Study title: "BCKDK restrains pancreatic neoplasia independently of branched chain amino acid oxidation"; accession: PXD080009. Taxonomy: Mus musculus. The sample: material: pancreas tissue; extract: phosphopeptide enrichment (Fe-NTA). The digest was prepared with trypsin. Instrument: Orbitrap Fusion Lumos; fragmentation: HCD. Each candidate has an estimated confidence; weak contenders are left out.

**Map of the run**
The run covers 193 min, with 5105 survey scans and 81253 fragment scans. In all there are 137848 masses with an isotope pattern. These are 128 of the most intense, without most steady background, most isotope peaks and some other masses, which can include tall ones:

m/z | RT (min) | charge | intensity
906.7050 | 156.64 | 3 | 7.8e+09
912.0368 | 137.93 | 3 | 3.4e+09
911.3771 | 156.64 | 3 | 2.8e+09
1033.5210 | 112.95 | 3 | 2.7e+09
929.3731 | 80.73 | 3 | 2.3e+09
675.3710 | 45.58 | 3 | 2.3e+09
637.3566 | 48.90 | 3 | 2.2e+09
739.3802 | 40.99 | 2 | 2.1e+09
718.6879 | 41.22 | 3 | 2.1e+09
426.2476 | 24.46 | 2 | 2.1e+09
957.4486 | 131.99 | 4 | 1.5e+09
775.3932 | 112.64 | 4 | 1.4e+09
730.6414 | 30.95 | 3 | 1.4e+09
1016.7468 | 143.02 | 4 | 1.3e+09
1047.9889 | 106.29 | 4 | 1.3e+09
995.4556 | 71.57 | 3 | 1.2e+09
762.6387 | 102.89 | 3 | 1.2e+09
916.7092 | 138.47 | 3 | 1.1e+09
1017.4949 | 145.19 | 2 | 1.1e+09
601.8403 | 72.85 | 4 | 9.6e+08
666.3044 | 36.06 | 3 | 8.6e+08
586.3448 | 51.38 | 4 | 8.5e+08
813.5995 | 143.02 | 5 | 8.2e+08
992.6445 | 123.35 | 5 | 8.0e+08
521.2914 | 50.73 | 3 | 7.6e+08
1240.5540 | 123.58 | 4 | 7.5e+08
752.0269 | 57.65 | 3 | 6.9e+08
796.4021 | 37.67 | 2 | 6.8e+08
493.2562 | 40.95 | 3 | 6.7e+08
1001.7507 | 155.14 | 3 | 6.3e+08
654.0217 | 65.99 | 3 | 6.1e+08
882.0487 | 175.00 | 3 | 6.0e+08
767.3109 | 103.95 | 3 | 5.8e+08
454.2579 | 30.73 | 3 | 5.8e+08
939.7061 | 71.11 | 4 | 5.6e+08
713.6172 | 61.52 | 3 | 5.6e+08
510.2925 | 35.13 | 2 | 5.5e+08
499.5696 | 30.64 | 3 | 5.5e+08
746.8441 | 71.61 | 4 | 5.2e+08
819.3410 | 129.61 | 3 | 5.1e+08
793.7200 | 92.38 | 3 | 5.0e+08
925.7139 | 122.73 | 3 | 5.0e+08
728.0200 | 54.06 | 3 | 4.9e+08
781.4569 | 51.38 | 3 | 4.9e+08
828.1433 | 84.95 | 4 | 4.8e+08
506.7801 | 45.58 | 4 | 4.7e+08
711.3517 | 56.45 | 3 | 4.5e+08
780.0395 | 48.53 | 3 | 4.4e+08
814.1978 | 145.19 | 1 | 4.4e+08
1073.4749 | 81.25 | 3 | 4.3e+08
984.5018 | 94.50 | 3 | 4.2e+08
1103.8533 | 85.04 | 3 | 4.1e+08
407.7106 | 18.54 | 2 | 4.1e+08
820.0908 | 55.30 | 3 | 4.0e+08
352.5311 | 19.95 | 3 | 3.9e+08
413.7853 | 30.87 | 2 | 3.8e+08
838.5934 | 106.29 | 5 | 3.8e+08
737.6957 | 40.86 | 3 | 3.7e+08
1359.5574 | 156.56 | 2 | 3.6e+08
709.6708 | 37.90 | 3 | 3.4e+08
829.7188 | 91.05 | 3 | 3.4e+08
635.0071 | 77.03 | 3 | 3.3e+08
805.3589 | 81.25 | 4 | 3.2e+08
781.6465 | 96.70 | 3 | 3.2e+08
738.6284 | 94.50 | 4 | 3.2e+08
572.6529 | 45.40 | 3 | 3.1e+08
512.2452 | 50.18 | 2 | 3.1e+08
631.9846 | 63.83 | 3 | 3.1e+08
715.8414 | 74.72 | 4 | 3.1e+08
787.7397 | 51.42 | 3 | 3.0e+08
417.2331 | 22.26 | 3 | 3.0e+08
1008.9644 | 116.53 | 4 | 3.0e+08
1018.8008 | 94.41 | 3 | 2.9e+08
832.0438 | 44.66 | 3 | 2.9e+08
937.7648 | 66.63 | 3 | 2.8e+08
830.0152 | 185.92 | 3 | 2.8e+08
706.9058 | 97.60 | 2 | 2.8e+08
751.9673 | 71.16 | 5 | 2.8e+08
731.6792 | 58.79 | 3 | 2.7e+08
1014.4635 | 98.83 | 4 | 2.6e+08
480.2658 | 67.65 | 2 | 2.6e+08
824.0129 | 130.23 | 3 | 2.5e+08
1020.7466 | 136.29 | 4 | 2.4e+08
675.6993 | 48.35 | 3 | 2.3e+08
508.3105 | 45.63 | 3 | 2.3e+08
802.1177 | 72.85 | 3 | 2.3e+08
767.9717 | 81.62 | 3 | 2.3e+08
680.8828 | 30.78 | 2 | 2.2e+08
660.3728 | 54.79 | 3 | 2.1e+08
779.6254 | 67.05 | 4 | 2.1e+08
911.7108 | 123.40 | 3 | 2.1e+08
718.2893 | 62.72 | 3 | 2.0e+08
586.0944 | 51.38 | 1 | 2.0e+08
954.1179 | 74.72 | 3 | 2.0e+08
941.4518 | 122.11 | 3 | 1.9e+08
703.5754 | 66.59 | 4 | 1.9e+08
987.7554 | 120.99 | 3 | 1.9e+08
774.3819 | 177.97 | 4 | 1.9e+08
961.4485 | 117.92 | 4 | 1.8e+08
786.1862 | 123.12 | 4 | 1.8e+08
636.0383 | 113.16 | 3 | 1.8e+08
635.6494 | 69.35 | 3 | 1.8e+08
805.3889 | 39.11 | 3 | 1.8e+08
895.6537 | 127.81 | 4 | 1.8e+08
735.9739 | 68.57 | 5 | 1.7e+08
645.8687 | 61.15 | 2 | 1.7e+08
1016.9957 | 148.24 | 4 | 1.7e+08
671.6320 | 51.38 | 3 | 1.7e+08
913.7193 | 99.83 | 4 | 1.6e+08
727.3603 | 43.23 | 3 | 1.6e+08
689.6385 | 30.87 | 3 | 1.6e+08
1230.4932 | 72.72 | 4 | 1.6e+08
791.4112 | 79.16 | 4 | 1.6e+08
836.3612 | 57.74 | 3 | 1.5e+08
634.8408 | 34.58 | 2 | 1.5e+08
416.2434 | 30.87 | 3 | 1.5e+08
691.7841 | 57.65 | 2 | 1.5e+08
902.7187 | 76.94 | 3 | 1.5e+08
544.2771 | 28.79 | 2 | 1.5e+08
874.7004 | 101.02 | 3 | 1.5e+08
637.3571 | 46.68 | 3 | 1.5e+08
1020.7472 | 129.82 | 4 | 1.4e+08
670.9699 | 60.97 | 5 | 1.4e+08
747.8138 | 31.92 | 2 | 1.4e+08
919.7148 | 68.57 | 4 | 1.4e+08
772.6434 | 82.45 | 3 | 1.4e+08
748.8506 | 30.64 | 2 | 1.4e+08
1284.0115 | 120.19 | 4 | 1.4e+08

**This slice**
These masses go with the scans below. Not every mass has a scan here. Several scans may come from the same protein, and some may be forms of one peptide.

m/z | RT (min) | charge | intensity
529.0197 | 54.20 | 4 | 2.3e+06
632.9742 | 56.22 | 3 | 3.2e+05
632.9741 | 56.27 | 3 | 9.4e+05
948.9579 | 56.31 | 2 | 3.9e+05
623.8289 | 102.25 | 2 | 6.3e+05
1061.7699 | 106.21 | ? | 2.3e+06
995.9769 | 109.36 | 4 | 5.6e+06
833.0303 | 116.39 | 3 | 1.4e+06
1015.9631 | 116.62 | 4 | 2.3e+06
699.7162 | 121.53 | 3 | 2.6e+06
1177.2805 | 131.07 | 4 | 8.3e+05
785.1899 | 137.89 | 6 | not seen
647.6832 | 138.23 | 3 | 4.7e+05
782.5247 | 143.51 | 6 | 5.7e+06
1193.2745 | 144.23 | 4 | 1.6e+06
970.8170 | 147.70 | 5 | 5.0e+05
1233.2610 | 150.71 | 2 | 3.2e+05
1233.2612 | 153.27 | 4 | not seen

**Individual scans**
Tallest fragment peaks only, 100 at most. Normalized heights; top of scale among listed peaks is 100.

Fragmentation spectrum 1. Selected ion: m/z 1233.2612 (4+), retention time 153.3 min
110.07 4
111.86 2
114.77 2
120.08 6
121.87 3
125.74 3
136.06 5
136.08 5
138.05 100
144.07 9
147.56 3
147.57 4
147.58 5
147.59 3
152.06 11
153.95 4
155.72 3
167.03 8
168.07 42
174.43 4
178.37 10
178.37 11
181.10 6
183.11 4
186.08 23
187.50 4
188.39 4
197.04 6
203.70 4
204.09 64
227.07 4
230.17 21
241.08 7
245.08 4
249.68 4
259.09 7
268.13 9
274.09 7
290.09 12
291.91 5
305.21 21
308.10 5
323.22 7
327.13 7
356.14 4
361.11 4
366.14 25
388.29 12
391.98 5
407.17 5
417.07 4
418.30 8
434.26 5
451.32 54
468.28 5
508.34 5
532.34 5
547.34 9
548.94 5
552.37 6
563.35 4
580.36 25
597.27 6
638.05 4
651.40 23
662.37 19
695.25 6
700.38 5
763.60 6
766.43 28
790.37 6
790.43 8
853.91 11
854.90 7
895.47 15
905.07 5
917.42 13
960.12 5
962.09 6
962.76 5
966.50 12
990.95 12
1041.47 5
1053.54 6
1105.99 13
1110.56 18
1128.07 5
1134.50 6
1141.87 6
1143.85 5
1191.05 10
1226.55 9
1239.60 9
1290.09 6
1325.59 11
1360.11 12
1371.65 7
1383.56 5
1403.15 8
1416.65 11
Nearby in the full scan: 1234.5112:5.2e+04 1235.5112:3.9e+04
Call: [+304.2071]-LEDQMQEDREEGS[+79.9663]FTEGLS[+79.9663]EAS[+79.9663]LPS[+79.9663]GLMEGSAEDAEK[+304.2071] (0.98)
Interpreted peaks:
451.32 y(1)
766.43 y(4)
580.36 y(2)
651.40 y(3)
305.21 tag ion
662.37 b(3)
1110.56 y(8)
895.47 y(5)
1105.99 b(16)-H3PO4++
917.42 b(13)-H3PO4++
990.95 b(14)-H3PO4++
966.50 y(6)
853.91 y(14)-H3PO4++
1191.05 b(18)-H3PO4++
547.34 b(2)
1239.60 y(9)
418.30 b(1)
790.43 b(4)
1134.50 b(17)-H3PO4++
120.08 imm F
1053.54 y(7)
695.25 int(PS[+79.9663]GLME)
1041.47 b(15)-H3PO4++

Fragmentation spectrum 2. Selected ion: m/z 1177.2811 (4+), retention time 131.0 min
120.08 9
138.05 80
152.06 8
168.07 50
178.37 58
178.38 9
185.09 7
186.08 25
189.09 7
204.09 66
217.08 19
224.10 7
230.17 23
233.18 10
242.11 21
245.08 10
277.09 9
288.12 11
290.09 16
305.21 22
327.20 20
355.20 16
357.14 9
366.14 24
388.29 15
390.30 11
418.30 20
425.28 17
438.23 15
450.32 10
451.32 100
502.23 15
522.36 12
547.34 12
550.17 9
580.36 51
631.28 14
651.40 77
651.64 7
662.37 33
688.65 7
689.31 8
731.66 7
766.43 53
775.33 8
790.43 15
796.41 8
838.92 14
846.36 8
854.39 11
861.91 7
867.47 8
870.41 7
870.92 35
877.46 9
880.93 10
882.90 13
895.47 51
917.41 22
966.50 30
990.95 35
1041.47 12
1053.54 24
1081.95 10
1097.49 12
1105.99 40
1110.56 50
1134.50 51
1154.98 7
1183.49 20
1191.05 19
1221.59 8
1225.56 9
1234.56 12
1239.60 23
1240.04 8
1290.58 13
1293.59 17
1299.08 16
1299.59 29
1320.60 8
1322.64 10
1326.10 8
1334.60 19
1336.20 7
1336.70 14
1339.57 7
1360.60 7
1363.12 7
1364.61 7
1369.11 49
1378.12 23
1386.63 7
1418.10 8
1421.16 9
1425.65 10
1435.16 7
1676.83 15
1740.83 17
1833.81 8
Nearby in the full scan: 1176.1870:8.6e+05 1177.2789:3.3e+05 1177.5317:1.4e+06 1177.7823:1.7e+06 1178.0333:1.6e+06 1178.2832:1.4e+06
Relative to scan 1, this peptide measures about 223.92 Da lighter. The peaks in common include scan 1's y(2), y(3), y(4), y(5), y(6), y(7), y(8) and y(9).
Call: [+304.2071]-LEDQMQEDREEGS[+79.9663]FTEGLSEASLPSGLM[+15.9949]EGSAEDAEK[+304.2071] (0.99)
Interpreted peaks:
451.32 y(1)
651.40 y(3)
766.43 y(4)
1134.50 b(17)-H3PO4++
580.36 y(2)
895.47 y(5)
1110.56 y(8)
1105.99 b(16)-H3PO4++
990.95 b(14)-H3PO4++
870.92 y(14)++
662.37 b(3)
966.50 y(6)
1299.59 b(20)-H3PO4++ iso1
1053.54 y(7)
1378.12 b(22)-H3PO4++
1239.60 y(9)
917.41 b(13)-H3PO4++
305.21 tag ion
242.11 int(PSG)
418.30 b(1)
1183.49 b(17)++
217.08 int(SE)
1334.60 b(21)-H3PO4++
1191.05 b(18)-H3PO4++
1293.59 b(8)
1740.83 y(14)
1299.08 b(20)-H3PO4++
355.20 int(LPSG)
790.43 b(4)
502.23 int(PSGLM[+15.9949])
1676.83 y(14)-CH4SO
631.28 int(PSGLM[+15.9949]E)
838.92 y(14)-CH4SO++
882.90 b(12)++
1234.56 b(19)-H3PO4++
1041.47 b(15)-H3PO4++
547.34 b(2)
288.12 int(TEG)
854.39 b(11)++
390.30 a(1)
1322.64 y(10)-CH4SO
1081.95 b(15)-NH3++
245.08 int(ED)
877.46 y(5)-H2O
277.09 int(M[+15.9949]E)
120.08 imm F
1418.10 b(22)-H2O++
1240.04 b(18)++
1221.59 y(9)-H2O
1833.81 b(13)-H3PO4
1154.98 b(16)++
185.09 int(PS)
861.91 y(14)-H2O++
224.10 int(PSG-H2O)
189.09 int(SE-CO)
1386.63 y(10)

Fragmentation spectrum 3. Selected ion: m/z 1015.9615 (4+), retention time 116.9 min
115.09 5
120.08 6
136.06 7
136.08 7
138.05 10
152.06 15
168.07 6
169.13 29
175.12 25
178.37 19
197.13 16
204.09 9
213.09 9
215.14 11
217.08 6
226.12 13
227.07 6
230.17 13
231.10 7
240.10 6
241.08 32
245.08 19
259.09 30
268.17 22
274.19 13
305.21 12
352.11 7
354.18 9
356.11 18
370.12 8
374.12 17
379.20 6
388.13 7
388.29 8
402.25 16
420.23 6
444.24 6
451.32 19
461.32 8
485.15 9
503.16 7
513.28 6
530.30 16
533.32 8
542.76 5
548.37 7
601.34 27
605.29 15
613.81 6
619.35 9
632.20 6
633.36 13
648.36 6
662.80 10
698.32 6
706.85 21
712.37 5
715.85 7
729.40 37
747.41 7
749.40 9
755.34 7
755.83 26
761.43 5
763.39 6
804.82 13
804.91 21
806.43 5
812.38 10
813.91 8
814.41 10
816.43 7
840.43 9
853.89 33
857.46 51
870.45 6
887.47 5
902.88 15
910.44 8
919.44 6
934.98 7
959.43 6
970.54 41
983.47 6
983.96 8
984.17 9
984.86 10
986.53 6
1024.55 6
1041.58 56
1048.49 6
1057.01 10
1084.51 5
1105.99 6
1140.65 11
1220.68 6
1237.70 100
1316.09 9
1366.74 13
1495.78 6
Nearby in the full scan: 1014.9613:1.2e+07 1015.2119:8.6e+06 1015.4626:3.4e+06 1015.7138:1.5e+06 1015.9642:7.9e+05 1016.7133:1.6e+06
Call: [+304.2071]-RGNNS[+79.9663]AVGS[+79.9663]NADLTIEEDEEEEPVALQQAQQVR (0.50) / [+304.2071]-RGNNSAVGS[+79.9663]NADLT[+79.9663]IEEDEEEEPVALQQAQQVR (0.45)
Interpreted peaks under the best match:
1237.70 y(11)
1041.58 y(9)
857.46 y(7)
970.54 y(8)
729.40 y(6)
601.34 y(5)
175.12 y(1)
268.17 int(PVA)
356.11 int(EED-H2O)
374.12 int(EED)
402.25 y(3)
530.30 y(4)
902.88 b(14)-NH3++
605.29 b(9)-H3PO4++
274.19 y(2)
1366.74 y(12)
305.21 tag ion
1140.65 y(10)
840.43 y(7)-NH3
619.35 y(11)++
983.96 b(16)-H3PO4++ iso1
370.12 int(EEE-H2O)
461.32 b(1)
503.16 int(EEDE)
755.34 b(12)-H3PO4++
388.13 int(EEE)
1024.55 y(9)-NH3
1220.68 y(11)-NH3
513.28 y(4)-NH3
1495.78 y(13)
983.47 b(16)-H3PO4++
959.43 b(15)-NH3++
712.37 y(6)-NH3

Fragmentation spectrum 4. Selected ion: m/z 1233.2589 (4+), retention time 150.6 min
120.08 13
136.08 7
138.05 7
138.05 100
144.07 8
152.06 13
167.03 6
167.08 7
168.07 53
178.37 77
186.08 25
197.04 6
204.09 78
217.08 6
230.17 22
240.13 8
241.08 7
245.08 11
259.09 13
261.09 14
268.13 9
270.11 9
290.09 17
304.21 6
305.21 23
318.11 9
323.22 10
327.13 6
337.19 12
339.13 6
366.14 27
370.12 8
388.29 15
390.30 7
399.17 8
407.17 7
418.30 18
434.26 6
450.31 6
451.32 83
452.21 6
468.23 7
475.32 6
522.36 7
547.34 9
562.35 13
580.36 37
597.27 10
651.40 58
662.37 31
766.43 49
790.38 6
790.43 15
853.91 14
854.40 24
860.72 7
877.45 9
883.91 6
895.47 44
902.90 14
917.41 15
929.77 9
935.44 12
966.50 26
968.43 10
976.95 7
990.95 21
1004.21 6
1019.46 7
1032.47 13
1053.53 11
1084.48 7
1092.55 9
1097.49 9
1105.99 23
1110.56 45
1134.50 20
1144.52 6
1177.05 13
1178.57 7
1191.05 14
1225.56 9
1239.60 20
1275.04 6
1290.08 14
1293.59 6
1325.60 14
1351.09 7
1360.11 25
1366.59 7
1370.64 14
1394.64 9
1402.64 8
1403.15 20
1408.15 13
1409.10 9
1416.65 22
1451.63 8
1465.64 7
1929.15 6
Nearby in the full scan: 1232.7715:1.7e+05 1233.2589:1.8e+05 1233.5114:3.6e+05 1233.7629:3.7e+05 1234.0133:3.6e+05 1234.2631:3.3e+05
The same precursor as scan 1, but 3 min earlier. Shared peaks include that scan's y(2), y(3), y(4), y(5), y(6), y(7), y(8) and y(9).
Call: [+304.2071]-LEDQMQEDREEGS[+79.9663]FTEGLS[+79.9663]EAS[+79.9663]LPS[+79.9663]GLMEGSAEDAEK[+304.2071] (0.98)
Interpreted peaks:
451.32 y(1)
651.40 y(3)
766.43 y(4)
1110.56 y(8)
895.47 y(5)
580.36 y(2)
662.37 b(3)
966.50 y(6)
854.40 b(11)++
305.21 tag ion
1105.99 b(16)-H3PO4++
990.95 b(14)-H3PO4++
1134.50 b(17)-H3PO4++
1239.60 y(9)
418.30 b(1)
917.41 b(13)-H3PO4++
790.43 b(4)
853.91 y(14)-H3PO4++
1370.64 y(10)
902.90 y(14)++
1191.05 b(18)-H3PO4++
261.09 int(ME)
259.09 int(EE)
120.08 imm F
562.35 y(2)-H2O
1053.53 y(7)
245.08 int(ED)
1092.55 y(8)-H2O
547.34 b(2)
318.11 int(MEG)
877.45 y(5)-H2O
241.08 int(EE-H2O)
390.30 a(1)
1178.57 b(7)
1293.59 b(8)
217.08 int(ED-CO)

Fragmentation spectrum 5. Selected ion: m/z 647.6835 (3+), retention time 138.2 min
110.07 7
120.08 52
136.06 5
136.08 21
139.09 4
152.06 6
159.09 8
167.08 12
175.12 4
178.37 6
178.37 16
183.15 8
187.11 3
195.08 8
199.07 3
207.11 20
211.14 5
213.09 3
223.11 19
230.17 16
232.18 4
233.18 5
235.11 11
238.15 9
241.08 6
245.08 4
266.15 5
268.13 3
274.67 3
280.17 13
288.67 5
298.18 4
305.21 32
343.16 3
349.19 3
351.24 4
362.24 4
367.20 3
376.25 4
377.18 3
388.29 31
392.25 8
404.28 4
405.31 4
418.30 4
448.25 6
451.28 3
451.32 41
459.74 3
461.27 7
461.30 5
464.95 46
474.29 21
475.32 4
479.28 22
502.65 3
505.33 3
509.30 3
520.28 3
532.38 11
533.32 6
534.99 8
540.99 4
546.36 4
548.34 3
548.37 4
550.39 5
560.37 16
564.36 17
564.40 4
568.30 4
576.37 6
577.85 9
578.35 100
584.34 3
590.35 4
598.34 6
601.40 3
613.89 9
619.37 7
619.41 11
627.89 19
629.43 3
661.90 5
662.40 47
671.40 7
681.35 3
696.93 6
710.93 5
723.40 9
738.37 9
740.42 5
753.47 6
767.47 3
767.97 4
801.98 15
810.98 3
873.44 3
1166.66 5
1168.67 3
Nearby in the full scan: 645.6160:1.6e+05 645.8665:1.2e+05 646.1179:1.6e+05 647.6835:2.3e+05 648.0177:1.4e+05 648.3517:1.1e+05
Call: [+304.2071]-SSPFK[+304.2071]VS[+79.9663]PLSFG (0.99)
Interpreted peaks:
578.35 b(5)++
120.08 imm F
662.40 b(7)-H3PO4++
305.21 tag ion
479.28 b(2)
627.89 b(6)++
223.11 y(2)
280.17 int(PLS-H2O)
723.40 b(4)
392.25 b(1)
461.27 b(2)-H2O
619.37 b(6)-NH3++
710.93 b(8)-H3PO4++
767.97 b(9)-H3PO4++ iso1
298.18 int(PLS)
451.28 a(2)
548.34 a(3)
520.28 y(5)
810.98 b(10)-H3PO4++
767.47 b(9)-H3PO4++

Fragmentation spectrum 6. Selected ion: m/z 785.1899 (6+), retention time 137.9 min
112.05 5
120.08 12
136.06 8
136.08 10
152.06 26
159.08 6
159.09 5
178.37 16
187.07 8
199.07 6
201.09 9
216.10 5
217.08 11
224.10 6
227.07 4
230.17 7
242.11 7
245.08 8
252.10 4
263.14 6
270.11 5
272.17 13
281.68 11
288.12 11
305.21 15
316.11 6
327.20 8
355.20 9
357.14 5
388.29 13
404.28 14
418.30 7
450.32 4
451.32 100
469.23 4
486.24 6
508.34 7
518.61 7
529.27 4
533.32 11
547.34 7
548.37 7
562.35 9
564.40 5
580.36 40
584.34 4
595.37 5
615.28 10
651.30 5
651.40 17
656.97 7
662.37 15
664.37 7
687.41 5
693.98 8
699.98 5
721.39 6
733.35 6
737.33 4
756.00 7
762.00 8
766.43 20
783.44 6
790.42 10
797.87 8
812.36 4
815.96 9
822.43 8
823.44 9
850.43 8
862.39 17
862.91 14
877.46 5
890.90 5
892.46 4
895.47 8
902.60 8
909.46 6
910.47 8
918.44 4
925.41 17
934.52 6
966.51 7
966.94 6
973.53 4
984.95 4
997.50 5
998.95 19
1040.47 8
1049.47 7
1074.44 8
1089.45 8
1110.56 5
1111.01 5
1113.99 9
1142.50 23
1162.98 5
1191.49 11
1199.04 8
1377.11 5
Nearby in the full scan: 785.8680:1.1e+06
Same neutral mass as scan 2, at another charge, but 7 min later. A modification may sit on another residue here, which would move the fragments between the two sites. Recurring here: scan 2's b(4), y(1), y(2), y(3), y(4), y(5), y(6) and y(8).
Call: [+304.2071]-LEDQM[+15.9949]QEDREEGS[+79.9663]FTEGLSEASLPSGLMEGSAEDAEK[+304.2071] (0.98)
Interpreted peaks:
451.32 y(1)
580.36 y(2)
1142.50 b(17)-H3PO4++
766.43 y(4)
998.95 b(14)-H3PO4++
651.40 y(3)
862.39 b(11)++
925.41 b(13)-H3PO4++
662.37 b(3)
305.21 tag ion
862.91 y(14)++
120.08 imm F
1191.49 b(17)++
288.12 int(TEG)
281.68 y(2)-H2O++
217.08 int(SE)
615.28 int(PSGLME)
790.42 b(4)
562.35 y(2)-H2O
201.09 int(EA)
355.20 int(LPSG)
1113.99 b(16)-H3PO4++
895.47 y(5)
245.08 int(ED)
1199.04 b(18)-H3PO4++
797.87 b(10)++
1089.45 b(15)-H2O++
187.07 int(EG)
547.34 b(2)
966.51 y(6)
418.30 b(1)
1049.47 b(15)-H3PO4++
242.11 int(PSG)
159.08 int(AS)
316.11 int(EEG)
199.07 int(SE-H2O)
224.10 int(PSG-H2O)
486.24 int(PSGLM)
733.35 b(9)++
890.90 b(12)++
1110.56 y(8)
216.10 int(GSA)
877.46 y(5)-H2O
270.11 int(TEG-H2O)
1162.98 b(16)++
227.07 int(ED-H2O)

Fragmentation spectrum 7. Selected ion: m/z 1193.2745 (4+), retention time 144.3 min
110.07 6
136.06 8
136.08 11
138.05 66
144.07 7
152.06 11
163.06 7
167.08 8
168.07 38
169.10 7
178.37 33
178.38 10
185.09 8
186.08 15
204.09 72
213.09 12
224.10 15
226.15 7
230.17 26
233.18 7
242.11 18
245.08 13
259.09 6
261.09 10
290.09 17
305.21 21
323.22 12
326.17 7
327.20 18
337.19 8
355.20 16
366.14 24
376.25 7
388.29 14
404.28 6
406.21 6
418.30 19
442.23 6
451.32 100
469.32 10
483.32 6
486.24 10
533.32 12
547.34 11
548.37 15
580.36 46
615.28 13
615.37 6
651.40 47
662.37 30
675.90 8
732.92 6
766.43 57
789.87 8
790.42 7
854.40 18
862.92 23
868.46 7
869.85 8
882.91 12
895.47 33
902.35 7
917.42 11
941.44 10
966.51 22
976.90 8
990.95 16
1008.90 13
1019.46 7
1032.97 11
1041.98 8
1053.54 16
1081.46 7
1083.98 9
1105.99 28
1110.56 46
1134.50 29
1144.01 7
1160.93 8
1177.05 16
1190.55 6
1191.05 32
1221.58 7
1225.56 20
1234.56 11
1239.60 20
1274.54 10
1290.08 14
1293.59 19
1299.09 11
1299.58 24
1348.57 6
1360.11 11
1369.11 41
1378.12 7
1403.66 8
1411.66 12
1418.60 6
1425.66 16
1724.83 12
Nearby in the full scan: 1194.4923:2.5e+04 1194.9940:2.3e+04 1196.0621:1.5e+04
Compared with scan 4, this peptide measures about 159.94 Da lighter. The peaks in common include scan 4's y(2), y(3), y(4), y(5), y(6), y(7), y(8) and y(9).
Call: [+304.2071]-LEDQMQEDREEGS[+79.9663]FTEGLSEAS[+79.9663]LPSGLMEGSAEDAEK[+304.2071] (0.70) / [+304.2071]-LEDQMQEDREEGS[+79.9663]FTEGLSEASLPS[+79.9663]GLMEGSAEDAEK[+304.2071] (0.15) / [+304.2071]-LEDQMQEDREEGS[+79.9663]FTEGLS[+79.9663]EASLPSGLMEGSAEDAEK[+304.2071] (0.05)
Interpreted peaks under the best match:
451.32 y(1)
766.43 y(4)
651.40 y(3)
580.36 y(2)
1110.56 y(8)
895.47 y(5)
1191.05 b(18)-H3PO4++
662.37 b(3)
1134.50 b(17)-H3PO4++
1105.99 b(16)-H3PO4++
1299.58 b(20)-H3PO4++ iso1
862.92 y(14)++
966.51 y(6)
305.21 tag ion
1239.60 y(9)
418.30 b(1)
1293.59 b(8)
854.40 b(11)++
242.11 int(PSG)
1053.54 y(7)
355.20 int(LPSG)
990.95 b(14)-H3PO4++
224.10 int(PSG-H2O)
615.28 int(PSGLME)
245.08 int(ED)
1724.83 y(14)
882.91 b(12)++
917.42 b(13)-H3PO4++
1234.56 b(19)-H3PO4++
1299.09 b(20)-H3PO4++
547.34 b(2)
486.24 int(PSGLM)
1274.54 b(19)-H2O++
261.09 int(ME)
185.09 int(PS)
167.08 int(PS-H2O)
789.87 b(10)++
1221.58 y(9)-H2O
790.42 b(4)
1081.46 b(15)-H2O++
259.09 int(EE)

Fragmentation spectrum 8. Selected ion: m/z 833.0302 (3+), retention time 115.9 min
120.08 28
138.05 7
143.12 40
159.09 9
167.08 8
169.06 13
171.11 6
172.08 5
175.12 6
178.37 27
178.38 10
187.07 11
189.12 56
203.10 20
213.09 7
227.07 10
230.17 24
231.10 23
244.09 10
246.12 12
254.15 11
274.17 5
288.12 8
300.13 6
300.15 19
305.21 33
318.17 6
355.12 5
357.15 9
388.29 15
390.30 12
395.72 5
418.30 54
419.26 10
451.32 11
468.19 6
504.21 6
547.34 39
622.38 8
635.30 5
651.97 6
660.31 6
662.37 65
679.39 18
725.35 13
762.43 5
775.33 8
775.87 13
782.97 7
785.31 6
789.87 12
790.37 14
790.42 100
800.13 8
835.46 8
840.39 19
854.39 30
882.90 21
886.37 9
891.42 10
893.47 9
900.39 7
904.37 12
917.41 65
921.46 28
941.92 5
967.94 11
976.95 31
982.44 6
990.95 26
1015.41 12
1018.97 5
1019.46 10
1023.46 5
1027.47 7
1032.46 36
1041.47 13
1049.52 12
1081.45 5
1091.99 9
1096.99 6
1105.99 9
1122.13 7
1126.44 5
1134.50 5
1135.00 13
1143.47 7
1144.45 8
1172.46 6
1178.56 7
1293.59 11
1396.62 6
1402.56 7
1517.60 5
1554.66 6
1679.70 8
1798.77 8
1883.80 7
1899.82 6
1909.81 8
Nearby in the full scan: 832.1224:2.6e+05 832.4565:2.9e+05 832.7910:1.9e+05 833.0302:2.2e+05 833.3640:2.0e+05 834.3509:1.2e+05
Compared with scan 4, the neutral mass is about 2432.94 Da lighter. The peaks in common include scan 4's b(1), b(2), b(3), b(4), b(7), b(8) and b(11)++.
Call: [+304.2071]-LEDQMQEDREEGS[+79.9663]FTEGL (0.99)
Interpreted peaks:
790.42 b(4)
662.37 b(3)
917.41 b(13)-H3PO4++
189.12 y(2)
418.30 b(1)
547.34 b(2)
305.21 tag ion
854.39 b(11)++
921.46 b(5)
120.08 imm F
990.95 b(14)-H3PO4++
231.10 int(TE)
882.90 b(12)++
203.10 int(TE-CO)
300.15 y(3)-H2O
790.37 b(10)++ iso1
169.06 int(EG-H2O)
725.35 b(9)++
1041.47 b(15)-H3PO4++
1135.00 b(17)-H3PO4++ iso1
1049.52 b(6)
789.87 b(10)++
390.30 a(1)
1293.59 b(8)
187.07 int(EG)
244.09 int(DQ)
893.47 a(5)
1105.99 b(16)-H3PO4++
288.12 int(TEG)
213.09 int(TE-H2O)
1178.56 b(7)
318.17 y(3)
171.11 y(2)-H2O
1134.50 b(17)-H3PO4++
762.43 a(4)
635.30 y(6)-H3PO4
1081.45 b(15)-H2O++

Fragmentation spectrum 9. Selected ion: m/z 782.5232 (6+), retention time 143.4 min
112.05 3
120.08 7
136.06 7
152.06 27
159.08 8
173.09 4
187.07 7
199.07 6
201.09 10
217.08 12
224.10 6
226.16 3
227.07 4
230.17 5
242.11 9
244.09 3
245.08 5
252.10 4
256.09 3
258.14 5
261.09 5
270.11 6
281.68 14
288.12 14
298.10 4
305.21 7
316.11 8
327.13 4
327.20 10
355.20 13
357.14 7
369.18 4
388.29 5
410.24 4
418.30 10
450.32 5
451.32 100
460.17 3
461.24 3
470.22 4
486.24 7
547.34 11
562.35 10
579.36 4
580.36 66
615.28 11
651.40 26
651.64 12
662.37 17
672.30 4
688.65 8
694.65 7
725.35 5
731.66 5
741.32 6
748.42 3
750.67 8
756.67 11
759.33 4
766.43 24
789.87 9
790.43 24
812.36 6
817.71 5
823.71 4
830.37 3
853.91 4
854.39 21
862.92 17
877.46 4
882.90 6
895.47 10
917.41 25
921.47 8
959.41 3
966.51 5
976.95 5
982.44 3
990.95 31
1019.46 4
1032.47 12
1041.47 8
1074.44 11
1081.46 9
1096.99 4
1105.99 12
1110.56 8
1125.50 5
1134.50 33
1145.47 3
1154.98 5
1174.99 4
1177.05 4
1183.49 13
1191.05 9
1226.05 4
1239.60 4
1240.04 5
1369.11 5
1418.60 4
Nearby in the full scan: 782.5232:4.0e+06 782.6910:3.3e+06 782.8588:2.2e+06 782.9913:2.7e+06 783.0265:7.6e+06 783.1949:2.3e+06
Compared with scan 4, this peptide measures about 239.91 Da lighter. Shared peaks include that scan's y(1), y(2), y(3), y(4), y(5), y(6), y(8) and y(9).
Call: [+304.2071]-LEDQMQEDREEGS[+79.9663]FTEGLSEASLPSGLMEGSAEDAEK[+304.2071] (0.98)
Interpreted peaks:
451.32 y(1)
580.36 y(2)
1134.50 b(17)-H3PO4++
990.95 b(14)-H3PO4++
651.40 y(3)
917.41 b(13)-H3PO4++
790.43 b(4)
766.43 y(4)
854.39 b(11)++
662.37 b(3)
862.92 y(14)++
281.68 y(2)-H2O++
288.12 int(TEG)
355.20 int(LPSG)
1183.49 b(17)++
217.08 int(SE)
1105.99 b(16)-H3PO4++
615.28 int(PSGLME)
547.34 b(2)
201.09 int(EA)
562.35 y(2)-H2O
895.47 y(5)
418.30 b(1)
1191.05 b(18)-H3PO4++
1081.46 b(15)-H2O++
242.11 int(PSG)
789.87 b(10)++
1041.47 b(15)-H3PO4++
159.08 int(AS)
921.47 b(5)
316.11 int(EEG)
1110.56 y(8)
120.08 imm F
187.07 int(EG)
305.21 tag ion
486.24 int(PSGLM)
224.10 int(PSG-H2O)
882.90 b(12)++
270.11 int(TEG-H2O)
199.07 int(SE-H2O)
966.51 y(6)
245.08 int(ED)
1240.04 b(18)++
258.14 int(GLS)
1154.98 b(16)++
261.09 int(ME)
725.35 b(9)++
853.91 y(14)-H2O++
877.46 y(5)-H2O
1174.99 b(17)-NH3++
173.09 int(EA-CO)
227.07 int(ED-H2O)
1418.60 b(22)-NH3++
1239.60 y(9)
672.30 y(34)^6
298.10 int(EEG-H2O)
748.42 y(4)-H2O
244.09 int(DQ)
226.16 y(1)++

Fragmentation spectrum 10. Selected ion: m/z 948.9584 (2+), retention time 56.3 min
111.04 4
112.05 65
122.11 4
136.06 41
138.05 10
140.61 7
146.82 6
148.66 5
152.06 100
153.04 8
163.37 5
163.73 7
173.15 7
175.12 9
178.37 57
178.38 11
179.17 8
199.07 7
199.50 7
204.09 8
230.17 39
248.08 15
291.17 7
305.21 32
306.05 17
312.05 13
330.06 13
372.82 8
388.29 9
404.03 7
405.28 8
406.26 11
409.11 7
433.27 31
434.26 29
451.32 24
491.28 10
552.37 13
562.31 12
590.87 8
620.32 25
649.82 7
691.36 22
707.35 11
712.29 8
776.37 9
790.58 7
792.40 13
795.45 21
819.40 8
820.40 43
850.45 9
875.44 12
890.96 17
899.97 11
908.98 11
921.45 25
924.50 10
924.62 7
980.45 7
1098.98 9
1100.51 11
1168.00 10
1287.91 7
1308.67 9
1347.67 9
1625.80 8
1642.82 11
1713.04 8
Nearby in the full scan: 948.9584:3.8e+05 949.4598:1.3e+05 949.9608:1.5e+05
Call: [+304.2071]-EGESS[+79.9663]VENETK[+304.2071] (0.90) / [+304.2071]-EGES[+79.9663]SVENETK[+304.2071] (0.05)
Interpreted peaks under the best match:
305.21 tag ion
434.26 b(1)
620.32 b(3)
451.32 y(1)
795.45 y(4)
552.37 y(2)
875.44 b(6)-H3PO4
707.35 b(4)
406.26 a(1)
899.97 prec-H3PO4++
491.28 b(2)
924.50 y(5)
776.37 b(5)-H3PO4

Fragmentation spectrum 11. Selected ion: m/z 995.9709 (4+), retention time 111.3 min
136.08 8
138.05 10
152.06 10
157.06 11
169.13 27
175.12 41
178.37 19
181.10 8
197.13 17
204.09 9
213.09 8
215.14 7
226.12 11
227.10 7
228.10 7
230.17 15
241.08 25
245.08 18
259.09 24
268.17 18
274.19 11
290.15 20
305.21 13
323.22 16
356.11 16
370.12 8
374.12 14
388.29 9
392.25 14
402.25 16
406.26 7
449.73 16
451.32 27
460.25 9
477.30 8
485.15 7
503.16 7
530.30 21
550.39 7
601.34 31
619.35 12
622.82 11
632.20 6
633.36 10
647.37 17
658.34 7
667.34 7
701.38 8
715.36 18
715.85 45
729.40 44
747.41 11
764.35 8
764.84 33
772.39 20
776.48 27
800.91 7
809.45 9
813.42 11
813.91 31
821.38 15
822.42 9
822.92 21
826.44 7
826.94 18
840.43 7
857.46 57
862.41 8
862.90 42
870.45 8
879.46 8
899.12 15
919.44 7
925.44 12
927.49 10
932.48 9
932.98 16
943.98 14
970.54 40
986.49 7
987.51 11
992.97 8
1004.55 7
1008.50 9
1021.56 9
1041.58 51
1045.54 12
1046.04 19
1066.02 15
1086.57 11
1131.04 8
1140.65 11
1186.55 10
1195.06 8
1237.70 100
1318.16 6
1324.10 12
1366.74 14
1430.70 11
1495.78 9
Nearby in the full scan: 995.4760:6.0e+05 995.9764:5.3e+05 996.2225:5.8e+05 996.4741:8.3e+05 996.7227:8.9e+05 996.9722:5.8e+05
Call: [+304.2071]-RGNNSAVGS[+79.9663]NADLTIEEDEEEEPVALQQAQQVR (0.55) / [+304.2071]-RGNNS[+79.9663]AVGSNADLTIEEDEEEEPVALQQAQQVR (0.30)
Interpreted peaks under the best match:
1237.70 y(11)
857.46 y(7)
1041.58 y(9)
729.40 y(6)
862.90 b(14)-NH3++
175.12 y(1)
970.54 y(8)
601.34 y(5)
530.30 y(4)
715.36 b(12)-H3PO4++
268.17 int(PVA)
356.11 int(EED-H2O)
402.25 y(3)
374.12 int(EED)
1366.74 y(12)
305.21 tag ion
619.35 y(11)++
1140.65 y(10)
274.19 y(2)
1495.78 y(13)
822.42 b(14)-H3PO4++
862.41 b(14)-H2O++
764.35 b(12)++
919.44 b(15)-NH3++
840.43 y(7)-NH3
503.16 int(EEDE)

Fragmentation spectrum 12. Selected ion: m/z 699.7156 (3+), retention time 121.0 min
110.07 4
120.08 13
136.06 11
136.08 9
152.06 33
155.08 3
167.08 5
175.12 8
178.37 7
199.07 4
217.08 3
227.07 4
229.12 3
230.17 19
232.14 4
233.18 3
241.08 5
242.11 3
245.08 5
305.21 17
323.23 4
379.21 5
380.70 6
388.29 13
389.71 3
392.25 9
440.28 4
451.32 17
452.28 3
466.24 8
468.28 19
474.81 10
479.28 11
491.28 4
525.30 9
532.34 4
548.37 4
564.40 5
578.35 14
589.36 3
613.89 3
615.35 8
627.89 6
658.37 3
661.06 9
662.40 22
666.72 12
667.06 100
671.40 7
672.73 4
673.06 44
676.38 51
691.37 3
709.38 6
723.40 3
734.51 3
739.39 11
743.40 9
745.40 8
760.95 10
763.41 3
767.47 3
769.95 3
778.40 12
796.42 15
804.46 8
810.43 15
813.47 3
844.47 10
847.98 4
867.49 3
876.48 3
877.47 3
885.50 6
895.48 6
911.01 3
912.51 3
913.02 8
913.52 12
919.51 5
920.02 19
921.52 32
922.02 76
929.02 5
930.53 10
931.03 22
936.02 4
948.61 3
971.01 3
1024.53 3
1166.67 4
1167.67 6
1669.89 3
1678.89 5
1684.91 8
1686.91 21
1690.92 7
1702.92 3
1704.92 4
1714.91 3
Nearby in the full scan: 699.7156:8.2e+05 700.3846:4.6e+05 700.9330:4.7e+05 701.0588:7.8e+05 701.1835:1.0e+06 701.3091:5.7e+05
Against scan 5, this peptide measures about 156.10 Da heavier. The peaks in common include scan 5's b(1), b(2), b(4), b(5)++ and b(6)++. Moved by the same mass: that scan's y(2) to 379.21 (y(3) here), y(5) to 676.38 (y(6) here).
Call: [+304.2071]-SSPFK[+304.2071]VS[+79.9663]PLSFGR (0.99)
Interpreted peaks:
667.06 prec-H3PO4+++
676.38 y(6)
662.40 b(7)-H3PO4++
305.21 tag ion
578.35 b(5)++
120.08 imm F
479.28 b(2)
760.95 y(11)-H3PO4++
844.47 y(8)-H3PO4
392.25 b(1)
745.40 y(7)-H3PO4
175.12 y(1)
804.46 y(12)-H3PO4++
466.24 y(4)
627.89 b(6)++
379.21 y(3)
232.14 y(2)
658.37 y(6)-H2O
767.47 b(9)-H3PO4++
723.40 b(4)

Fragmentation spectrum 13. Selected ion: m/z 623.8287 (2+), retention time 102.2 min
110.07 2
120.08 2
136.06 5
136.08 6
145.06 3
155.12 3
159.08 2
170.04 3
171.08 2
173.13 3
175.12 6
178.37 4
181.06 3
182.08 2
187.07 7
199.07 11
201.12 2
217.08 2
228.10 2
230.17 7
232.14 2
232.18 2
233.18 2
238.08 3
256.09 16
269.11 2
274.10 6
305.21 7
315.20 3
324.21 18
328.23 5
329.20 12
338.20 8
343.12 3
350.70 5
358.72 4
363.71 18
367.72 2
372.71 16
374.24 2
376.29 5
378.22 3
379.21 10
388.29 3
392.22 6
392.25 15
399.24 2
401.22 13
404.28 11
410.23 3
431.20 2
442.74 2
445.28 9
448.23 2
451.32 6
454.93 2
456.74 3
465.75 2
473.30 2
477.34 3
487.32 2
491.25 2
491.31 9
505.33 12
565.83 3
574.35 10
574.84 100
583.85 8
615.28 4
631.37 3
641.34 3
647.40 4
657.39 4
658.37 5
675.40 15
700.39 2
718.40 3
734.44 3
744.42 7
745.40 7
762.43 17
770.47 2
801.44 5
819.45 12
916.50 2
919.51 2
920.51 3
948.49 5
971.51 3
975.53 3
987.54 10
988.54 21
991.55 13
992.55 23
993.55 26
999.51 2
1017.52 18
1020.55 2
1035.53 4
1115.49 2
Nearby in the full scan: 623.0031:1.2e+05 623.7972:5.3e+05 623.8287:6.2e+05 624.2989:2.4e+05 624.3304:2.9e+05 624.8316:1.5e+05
Against scan 12, this peptide measures about 850.48 Da lighter. Shared peaks include scan 12's y(1), y(2) and y(3).
Call: [+304.2071]-VSPLS[+79.9663]FGR (0.99)
Interpreted peaks:
574.84 prec-H3PO4++
404.28 b(1)
379.21 y(3)
491.31 b(2)
745.40 y(7)-H3PO4
305.21 tag ion
175.12 y(1)
376.29 a(1)
658.37 y(6)-H3PO4
473.30 b(2)-H2O
232.14 y(2)
770.47 b(5)-H3PO4
120.08 imm F
448.23 y(4)-H3PO4

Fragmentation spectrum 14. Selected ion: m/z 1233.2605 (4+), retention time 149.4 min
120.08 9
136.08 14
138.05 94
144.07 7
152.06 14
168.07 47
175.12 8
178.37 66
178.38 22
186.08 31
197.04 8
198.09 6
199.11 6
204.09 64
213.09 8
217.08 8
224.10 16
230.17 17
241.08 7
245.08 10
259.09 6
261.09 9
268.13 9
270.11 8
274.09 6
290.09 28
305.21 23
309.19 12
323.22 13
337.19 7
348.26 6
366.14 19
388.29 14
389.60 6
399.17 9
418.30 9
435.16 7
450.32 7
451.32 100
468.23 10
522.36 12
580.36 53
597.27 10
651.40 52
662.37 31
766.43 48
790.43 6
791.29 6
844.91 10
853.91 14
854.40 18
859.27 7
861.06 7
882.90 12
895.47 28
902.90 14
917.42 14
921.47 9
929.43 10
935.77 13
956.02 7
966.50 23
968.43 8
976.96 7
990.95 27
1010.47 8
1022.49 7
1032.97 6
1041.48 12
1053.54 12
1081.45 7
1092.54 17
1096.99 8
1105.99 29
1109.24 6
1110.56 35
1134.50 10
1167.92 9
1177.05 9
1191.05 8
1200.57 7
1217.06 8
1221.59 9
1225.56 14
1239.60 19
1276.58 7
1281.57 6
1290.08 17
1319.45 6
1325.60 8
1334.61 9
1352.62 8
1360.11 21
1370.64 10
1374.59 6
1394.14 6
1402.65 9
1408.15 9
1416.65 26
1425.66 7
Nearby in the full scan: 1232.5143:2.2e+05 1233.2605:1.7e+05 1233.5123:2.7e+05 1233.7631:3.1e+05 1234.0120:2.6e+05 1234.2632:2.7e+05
The same precursor as scan 1, but 4 min earlier. Recurring here: scan 1's y(2), y(3), y(4), y(5), y(6), y(7), y(8) and y(9).
Call: [+304.2071]-LEDQMQEDREEGS[+79.9663]FTEGLS[+79.9663]EAS[+79.9663]LPS[+79.9663]GLMEGSAEDAEK[+304.2071] (0.95)
Interpreted peaks:
451.32 y(1)
580.36 y(2)
651.40 y(3)
766.43 y(4)
1110.56 y(8)
662.37 b(3)
1105.99 b(16)-H3PO4++
895.47 y(5)
990.95 b(14)-H3PO4++
966.50 y(6)
305.21 tag ion
1239.60 y(9)
854.40 b(11)++
1092.54 y(8)-H2O
917.42 b(13)-H3PO4++
902.90 y(14)++
853.91 y(14)-H3PO4++
1041.48 b(15)-H3PO4++
1053.54 y(7)
882.90 b(12)++
1134.50 b(17)-H3PO4++
1370.64 y(10)
245.08 int(ED)
921.47 b(5)
1221.59 y(9)-H2O
418.30 b(1)
120.08 imm F
261.09 int(ME)
1352.62 y(10)-H2O
217.08 int(ED-CO)
1191.05 b(18)-H3PO4++
241.08 int(EE-H2O)
435.16 int(LPS[+79.9663]G)
1081.45 b(15)-H2O++
790.43 b(4)
259.09 int(EE)
1374.59 b(21)-H3PO4++

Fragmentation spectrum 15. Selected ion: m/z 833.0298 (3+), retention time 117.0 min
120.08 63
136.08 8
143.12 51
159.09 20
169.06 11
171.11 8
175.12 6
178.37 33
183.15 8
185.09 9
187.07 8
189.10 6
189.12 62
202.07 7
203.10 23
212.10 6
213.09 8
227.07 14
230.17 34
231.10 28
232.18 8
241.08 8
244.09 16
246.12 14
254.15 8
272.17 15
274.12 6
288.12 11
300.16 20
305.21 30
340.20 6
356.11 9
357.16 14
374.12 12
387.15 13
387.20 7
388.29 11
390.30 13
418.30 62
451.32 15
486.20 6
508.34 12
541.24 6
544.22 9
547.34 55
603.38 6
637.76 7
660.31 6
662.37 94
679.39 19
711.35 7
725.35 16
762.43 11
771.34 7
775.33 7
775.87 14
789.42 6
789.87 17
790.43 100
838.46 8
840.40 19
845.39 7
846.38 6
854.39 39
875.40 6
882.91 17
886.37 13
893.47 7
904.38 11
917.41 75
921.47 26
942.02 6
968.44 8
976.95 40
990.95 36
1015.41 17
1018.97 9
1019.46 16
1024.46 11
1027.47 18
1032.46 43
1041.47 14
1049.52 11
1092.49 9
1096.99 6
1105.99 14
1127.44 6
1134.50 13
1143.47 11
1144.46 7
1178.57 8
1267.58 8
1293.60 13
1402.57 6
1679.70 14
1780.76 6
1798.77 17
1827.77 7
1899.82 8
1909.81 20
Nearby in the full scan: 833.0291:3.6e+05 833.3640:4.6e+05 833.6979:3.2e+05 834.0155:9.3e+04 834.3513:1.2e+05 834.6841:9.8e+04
The same precursor as scan 8. Recurring here: that scan's b(6), b(7), b(8), b(9)++, b(10)++, b(11)++, b(12)++ and y(2).
Call: [+304.2071]-LEDQMQEDREEGS[+79.9663]FTEGL (0.99)
Interpreted peaks:
790.43 b(4)
662.37 b(3)
917.41 b(13)-H3PO4++
120.08 imm F
418.30 b(1)
189.12 y(2)
547.34 b(2)
854.39 b(11)++
990.95 b(14)-H3PO4++
305.21 tag ion
231.10 int(TE)
921.47 b(5)
203.10 int(TE-CO)
300.16 y(3)-H2O
882.91 b(12)++
789.87 b(10)++
244.09 int(DQ)
725.35 b(9)++
1041.47 b(15)-H3PO4++
1105.99 b(16)-H3PO4++
1134.50 b(17)-H3PO4++
1293.60 b(8)
390.30 a(1)
169.06 int(EG-H2O)
762.43 a(4)
1049.52 b(6)
288.12 int(TEG)
213.09 int(TE-H2O)
171.11 y(2)-H2O
187.07 int(EG)
1178.57 b(7)
893.47 a(5)
845.39 b(11)-H2O++

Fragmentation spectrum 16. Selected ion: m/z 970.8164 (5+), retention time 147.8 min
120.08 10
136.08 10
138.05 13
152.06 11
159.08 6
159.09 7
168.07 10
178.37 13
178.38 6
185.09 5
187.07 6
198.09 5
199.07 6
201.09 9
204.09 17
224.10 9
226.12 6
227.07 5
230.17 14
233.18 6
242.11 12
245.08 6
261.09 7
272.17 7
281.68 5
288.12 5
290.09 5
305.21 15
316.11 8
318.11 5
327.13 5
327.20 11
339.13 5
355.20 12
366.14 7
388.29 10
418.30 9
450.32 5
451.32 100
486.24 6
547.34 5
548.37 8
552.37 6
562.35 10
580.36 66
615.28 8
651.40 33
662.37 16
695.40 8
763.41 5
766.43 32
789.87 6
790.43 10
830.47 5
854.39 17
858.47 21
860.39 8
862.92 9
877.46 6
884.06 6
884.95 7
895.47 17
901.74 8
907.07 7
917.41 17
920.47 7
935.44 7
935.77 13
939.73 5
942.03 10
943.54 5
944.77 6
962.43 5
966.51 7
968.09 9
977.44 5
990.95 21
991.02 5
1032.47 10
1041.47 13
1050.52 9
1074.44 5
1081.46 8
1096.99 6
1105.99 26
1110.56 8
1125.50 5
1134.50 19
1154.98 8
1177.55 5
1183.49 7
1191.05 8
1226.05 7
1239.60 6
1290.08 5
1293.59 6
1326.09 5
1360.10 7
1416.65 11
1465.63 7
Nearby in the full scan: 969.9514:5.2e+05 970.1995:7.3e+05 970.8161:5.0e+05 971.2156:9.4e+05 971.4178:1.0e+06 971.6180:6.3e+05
Against scan 4, the neutral mass is about 79.96 Da lighter. The peaks in common include that scan's y(1), y(2), y(3), y(4), y(5), y(6), y(8) and y(9). Shifted by that mass, divided by the ion's charge: that scan's y(14)++ to 862.92.
Call: [+304.2071]-LEDQMQEDREEGS[+79.9663]FTEGLS[+79.9663]EAS[+79.9663]LPSGLMEGSAEDAEK[+304.2071] (0.55) / [+304.2071]-LEDQMQEDREEGS[+79.9663]FTEGLSEAS[+79.9663]LPS[+79.9663]GLMEGSAEDAEK[+304.2071] (0.30) / [+304.2071]-LEDQMQEDREEGS[+79.9663]FTEGLS[+79.9663]EASLPS[+79.9663]GLMEGSAEDAEK[+304.2071] (0.10)
Interpreted peaks under the best match:
451.32 y(1)
580.36 y(2)
651.40 y(3)
766.43 y(4)
1105.99 b(16)-H3PO4++
990.95 b(14)-H3PO4++
1134.50 b(17)-H3PO4++
917.41 b(13)-H3PO4++
895.47 y(5)
854.39 b(11)++
662.37 b(3)
305.21 tag ion
1041.47 b(15)-H3PO4++
355.20 int(LPSG)
242.11 int(PSG)
562.35 y(2)-H2O
120.08 imm F
790.43 b(4)
862.92 y(14)++
418.30 b(1)
201.09 int(EA)
224.10 int(PSG-H2O)
1191.05 b(18)-H3PO4++
316.11 int(EEG)
1110.56 y(8)
1081.46 b(15)-H2O++
1154.98 b(16)++
615.28 int(PSGLME)
966.51 y(6)
261.09 int(ME)
1183.49 b(17)++
159.08 int(SA)
877.46 y(5)-H2O
486.24 int(PSGLM)
187.07 int(EG)
245.08 int(ED)
1293.59 b(8)
789.87 b(10)++
1239.60 y(9)
227.07 int(ED-H2O)
547.34 b(2)
318.11 int(MEG)
185.09 int(PS)
281.68 y(2)-H2O++
288.12 int(TEG)

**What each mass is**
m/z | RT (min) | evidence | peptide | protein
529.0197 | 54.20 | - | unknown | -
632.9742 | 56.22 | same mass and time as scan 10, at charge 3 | [+304.2071]-EGESS[+79.9663]VENETK[+304.2071] (site uncertain) | Cavin2
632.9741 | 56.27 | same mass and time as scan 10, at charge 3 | [+304.2071]-EGESS[+79.9663]VENETK[+304.2071] (site uncertain) | Cavin2
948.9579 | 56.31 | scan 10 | [+304.2071]-EGESS[+79.9663]VENETK[+304.2071] (site uncertain) | Cavin2
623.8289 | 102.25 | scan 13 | [+304.2071]-VSPLS[+79.9663]FGR | Cavin2
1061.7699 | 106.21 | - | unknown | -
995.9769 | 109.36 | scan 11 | [+304.2071]-RGNNSAVGS[+79.9663]NADLTIEEDEEEEPVALQQAQQVR (site uncertain) | Cavin2
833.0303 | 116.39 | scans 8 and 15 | [+304.2071]-LEDQMQEDREEGS[+79.9663]FTEGL | Cavin2
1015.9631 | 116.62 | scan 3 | [+304.2071]-RGNNS[+79.9663]AVGS[+79.9663]NADLTIEEDEEEEPVALQQAQQVR (site uncertain) | Cavin2
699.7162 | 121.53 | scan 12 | [+304.2071]-SSPFK[+304.2071]VS[+79.9663]PLSFGR | Cavin2
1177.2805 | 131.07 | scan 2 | [+304.2071]-LEDQMQEDREEGS[+79.9663]FTEGLSEASLPSGLM[+15.9949]EGSAEDAEK[+304.2071] | Cavin2
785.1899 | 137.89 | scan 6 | [+304.2071]-LEDQM[+15.9949]QEDREEGS[+79.9663]FTEGLSEASLPSGLMEGSAEDAEK[+304.2071] | Cavin2
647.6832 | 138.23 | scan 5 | [+304.2071]-SSPFK[+304.2071]VS[+79.9663]PLSFG | Cavin2
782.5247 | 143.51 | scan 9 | [+304.2071]-LEDQMQEDREEGS[+79.9663]FTEGLSEASLPSGLMEGSAEDAEK[+304.2071] | Cavin2
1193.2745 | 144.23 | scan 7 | [+304.2071]-LEDQMQEDREEGS[+79.9663]FTEGLSEAS[+79.9663]LPSGLMEGSAEDAEK[+304.2071] (site uncertain) | Cavin2
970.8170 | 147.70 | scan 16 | [+304.2071]-LEDQMQEDREEGS[+79.9663]FTEGLS[+79.9663]EAS[+79.9663]LPSGLMEGSAEDAEK[+304.2071] (site uncertain) | Cavin2
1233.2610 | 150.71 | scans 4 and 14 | [+304.2071]-LEDQMQEDREEGS[+79.9663]FTEGLS[+79.9663]EAS[+79.9663]LPS[+79.9663]GLMEGSAEDAEK[+304.2071] | Cavin2
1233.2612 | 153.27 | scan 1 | [+304.2071]-LEDQMQEDREEGS[+79.9663]FTEGLS[+79.9663]EAS[+79.9663]LPS[+79.9663]GLMEGSAEDAEK[+304.2071] | Cavin2

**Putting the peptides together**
- Scans 1, 2, 3, 4, 5, 6, 7, 8, 9, 10, 11, 12, 13, 14, 15 and 16: 7 peptides of Caveolae-associated protein 2 (Cavin2, Q63918). These scans cover residues 287-299, 304-351 and 355-387 of its 418 residues.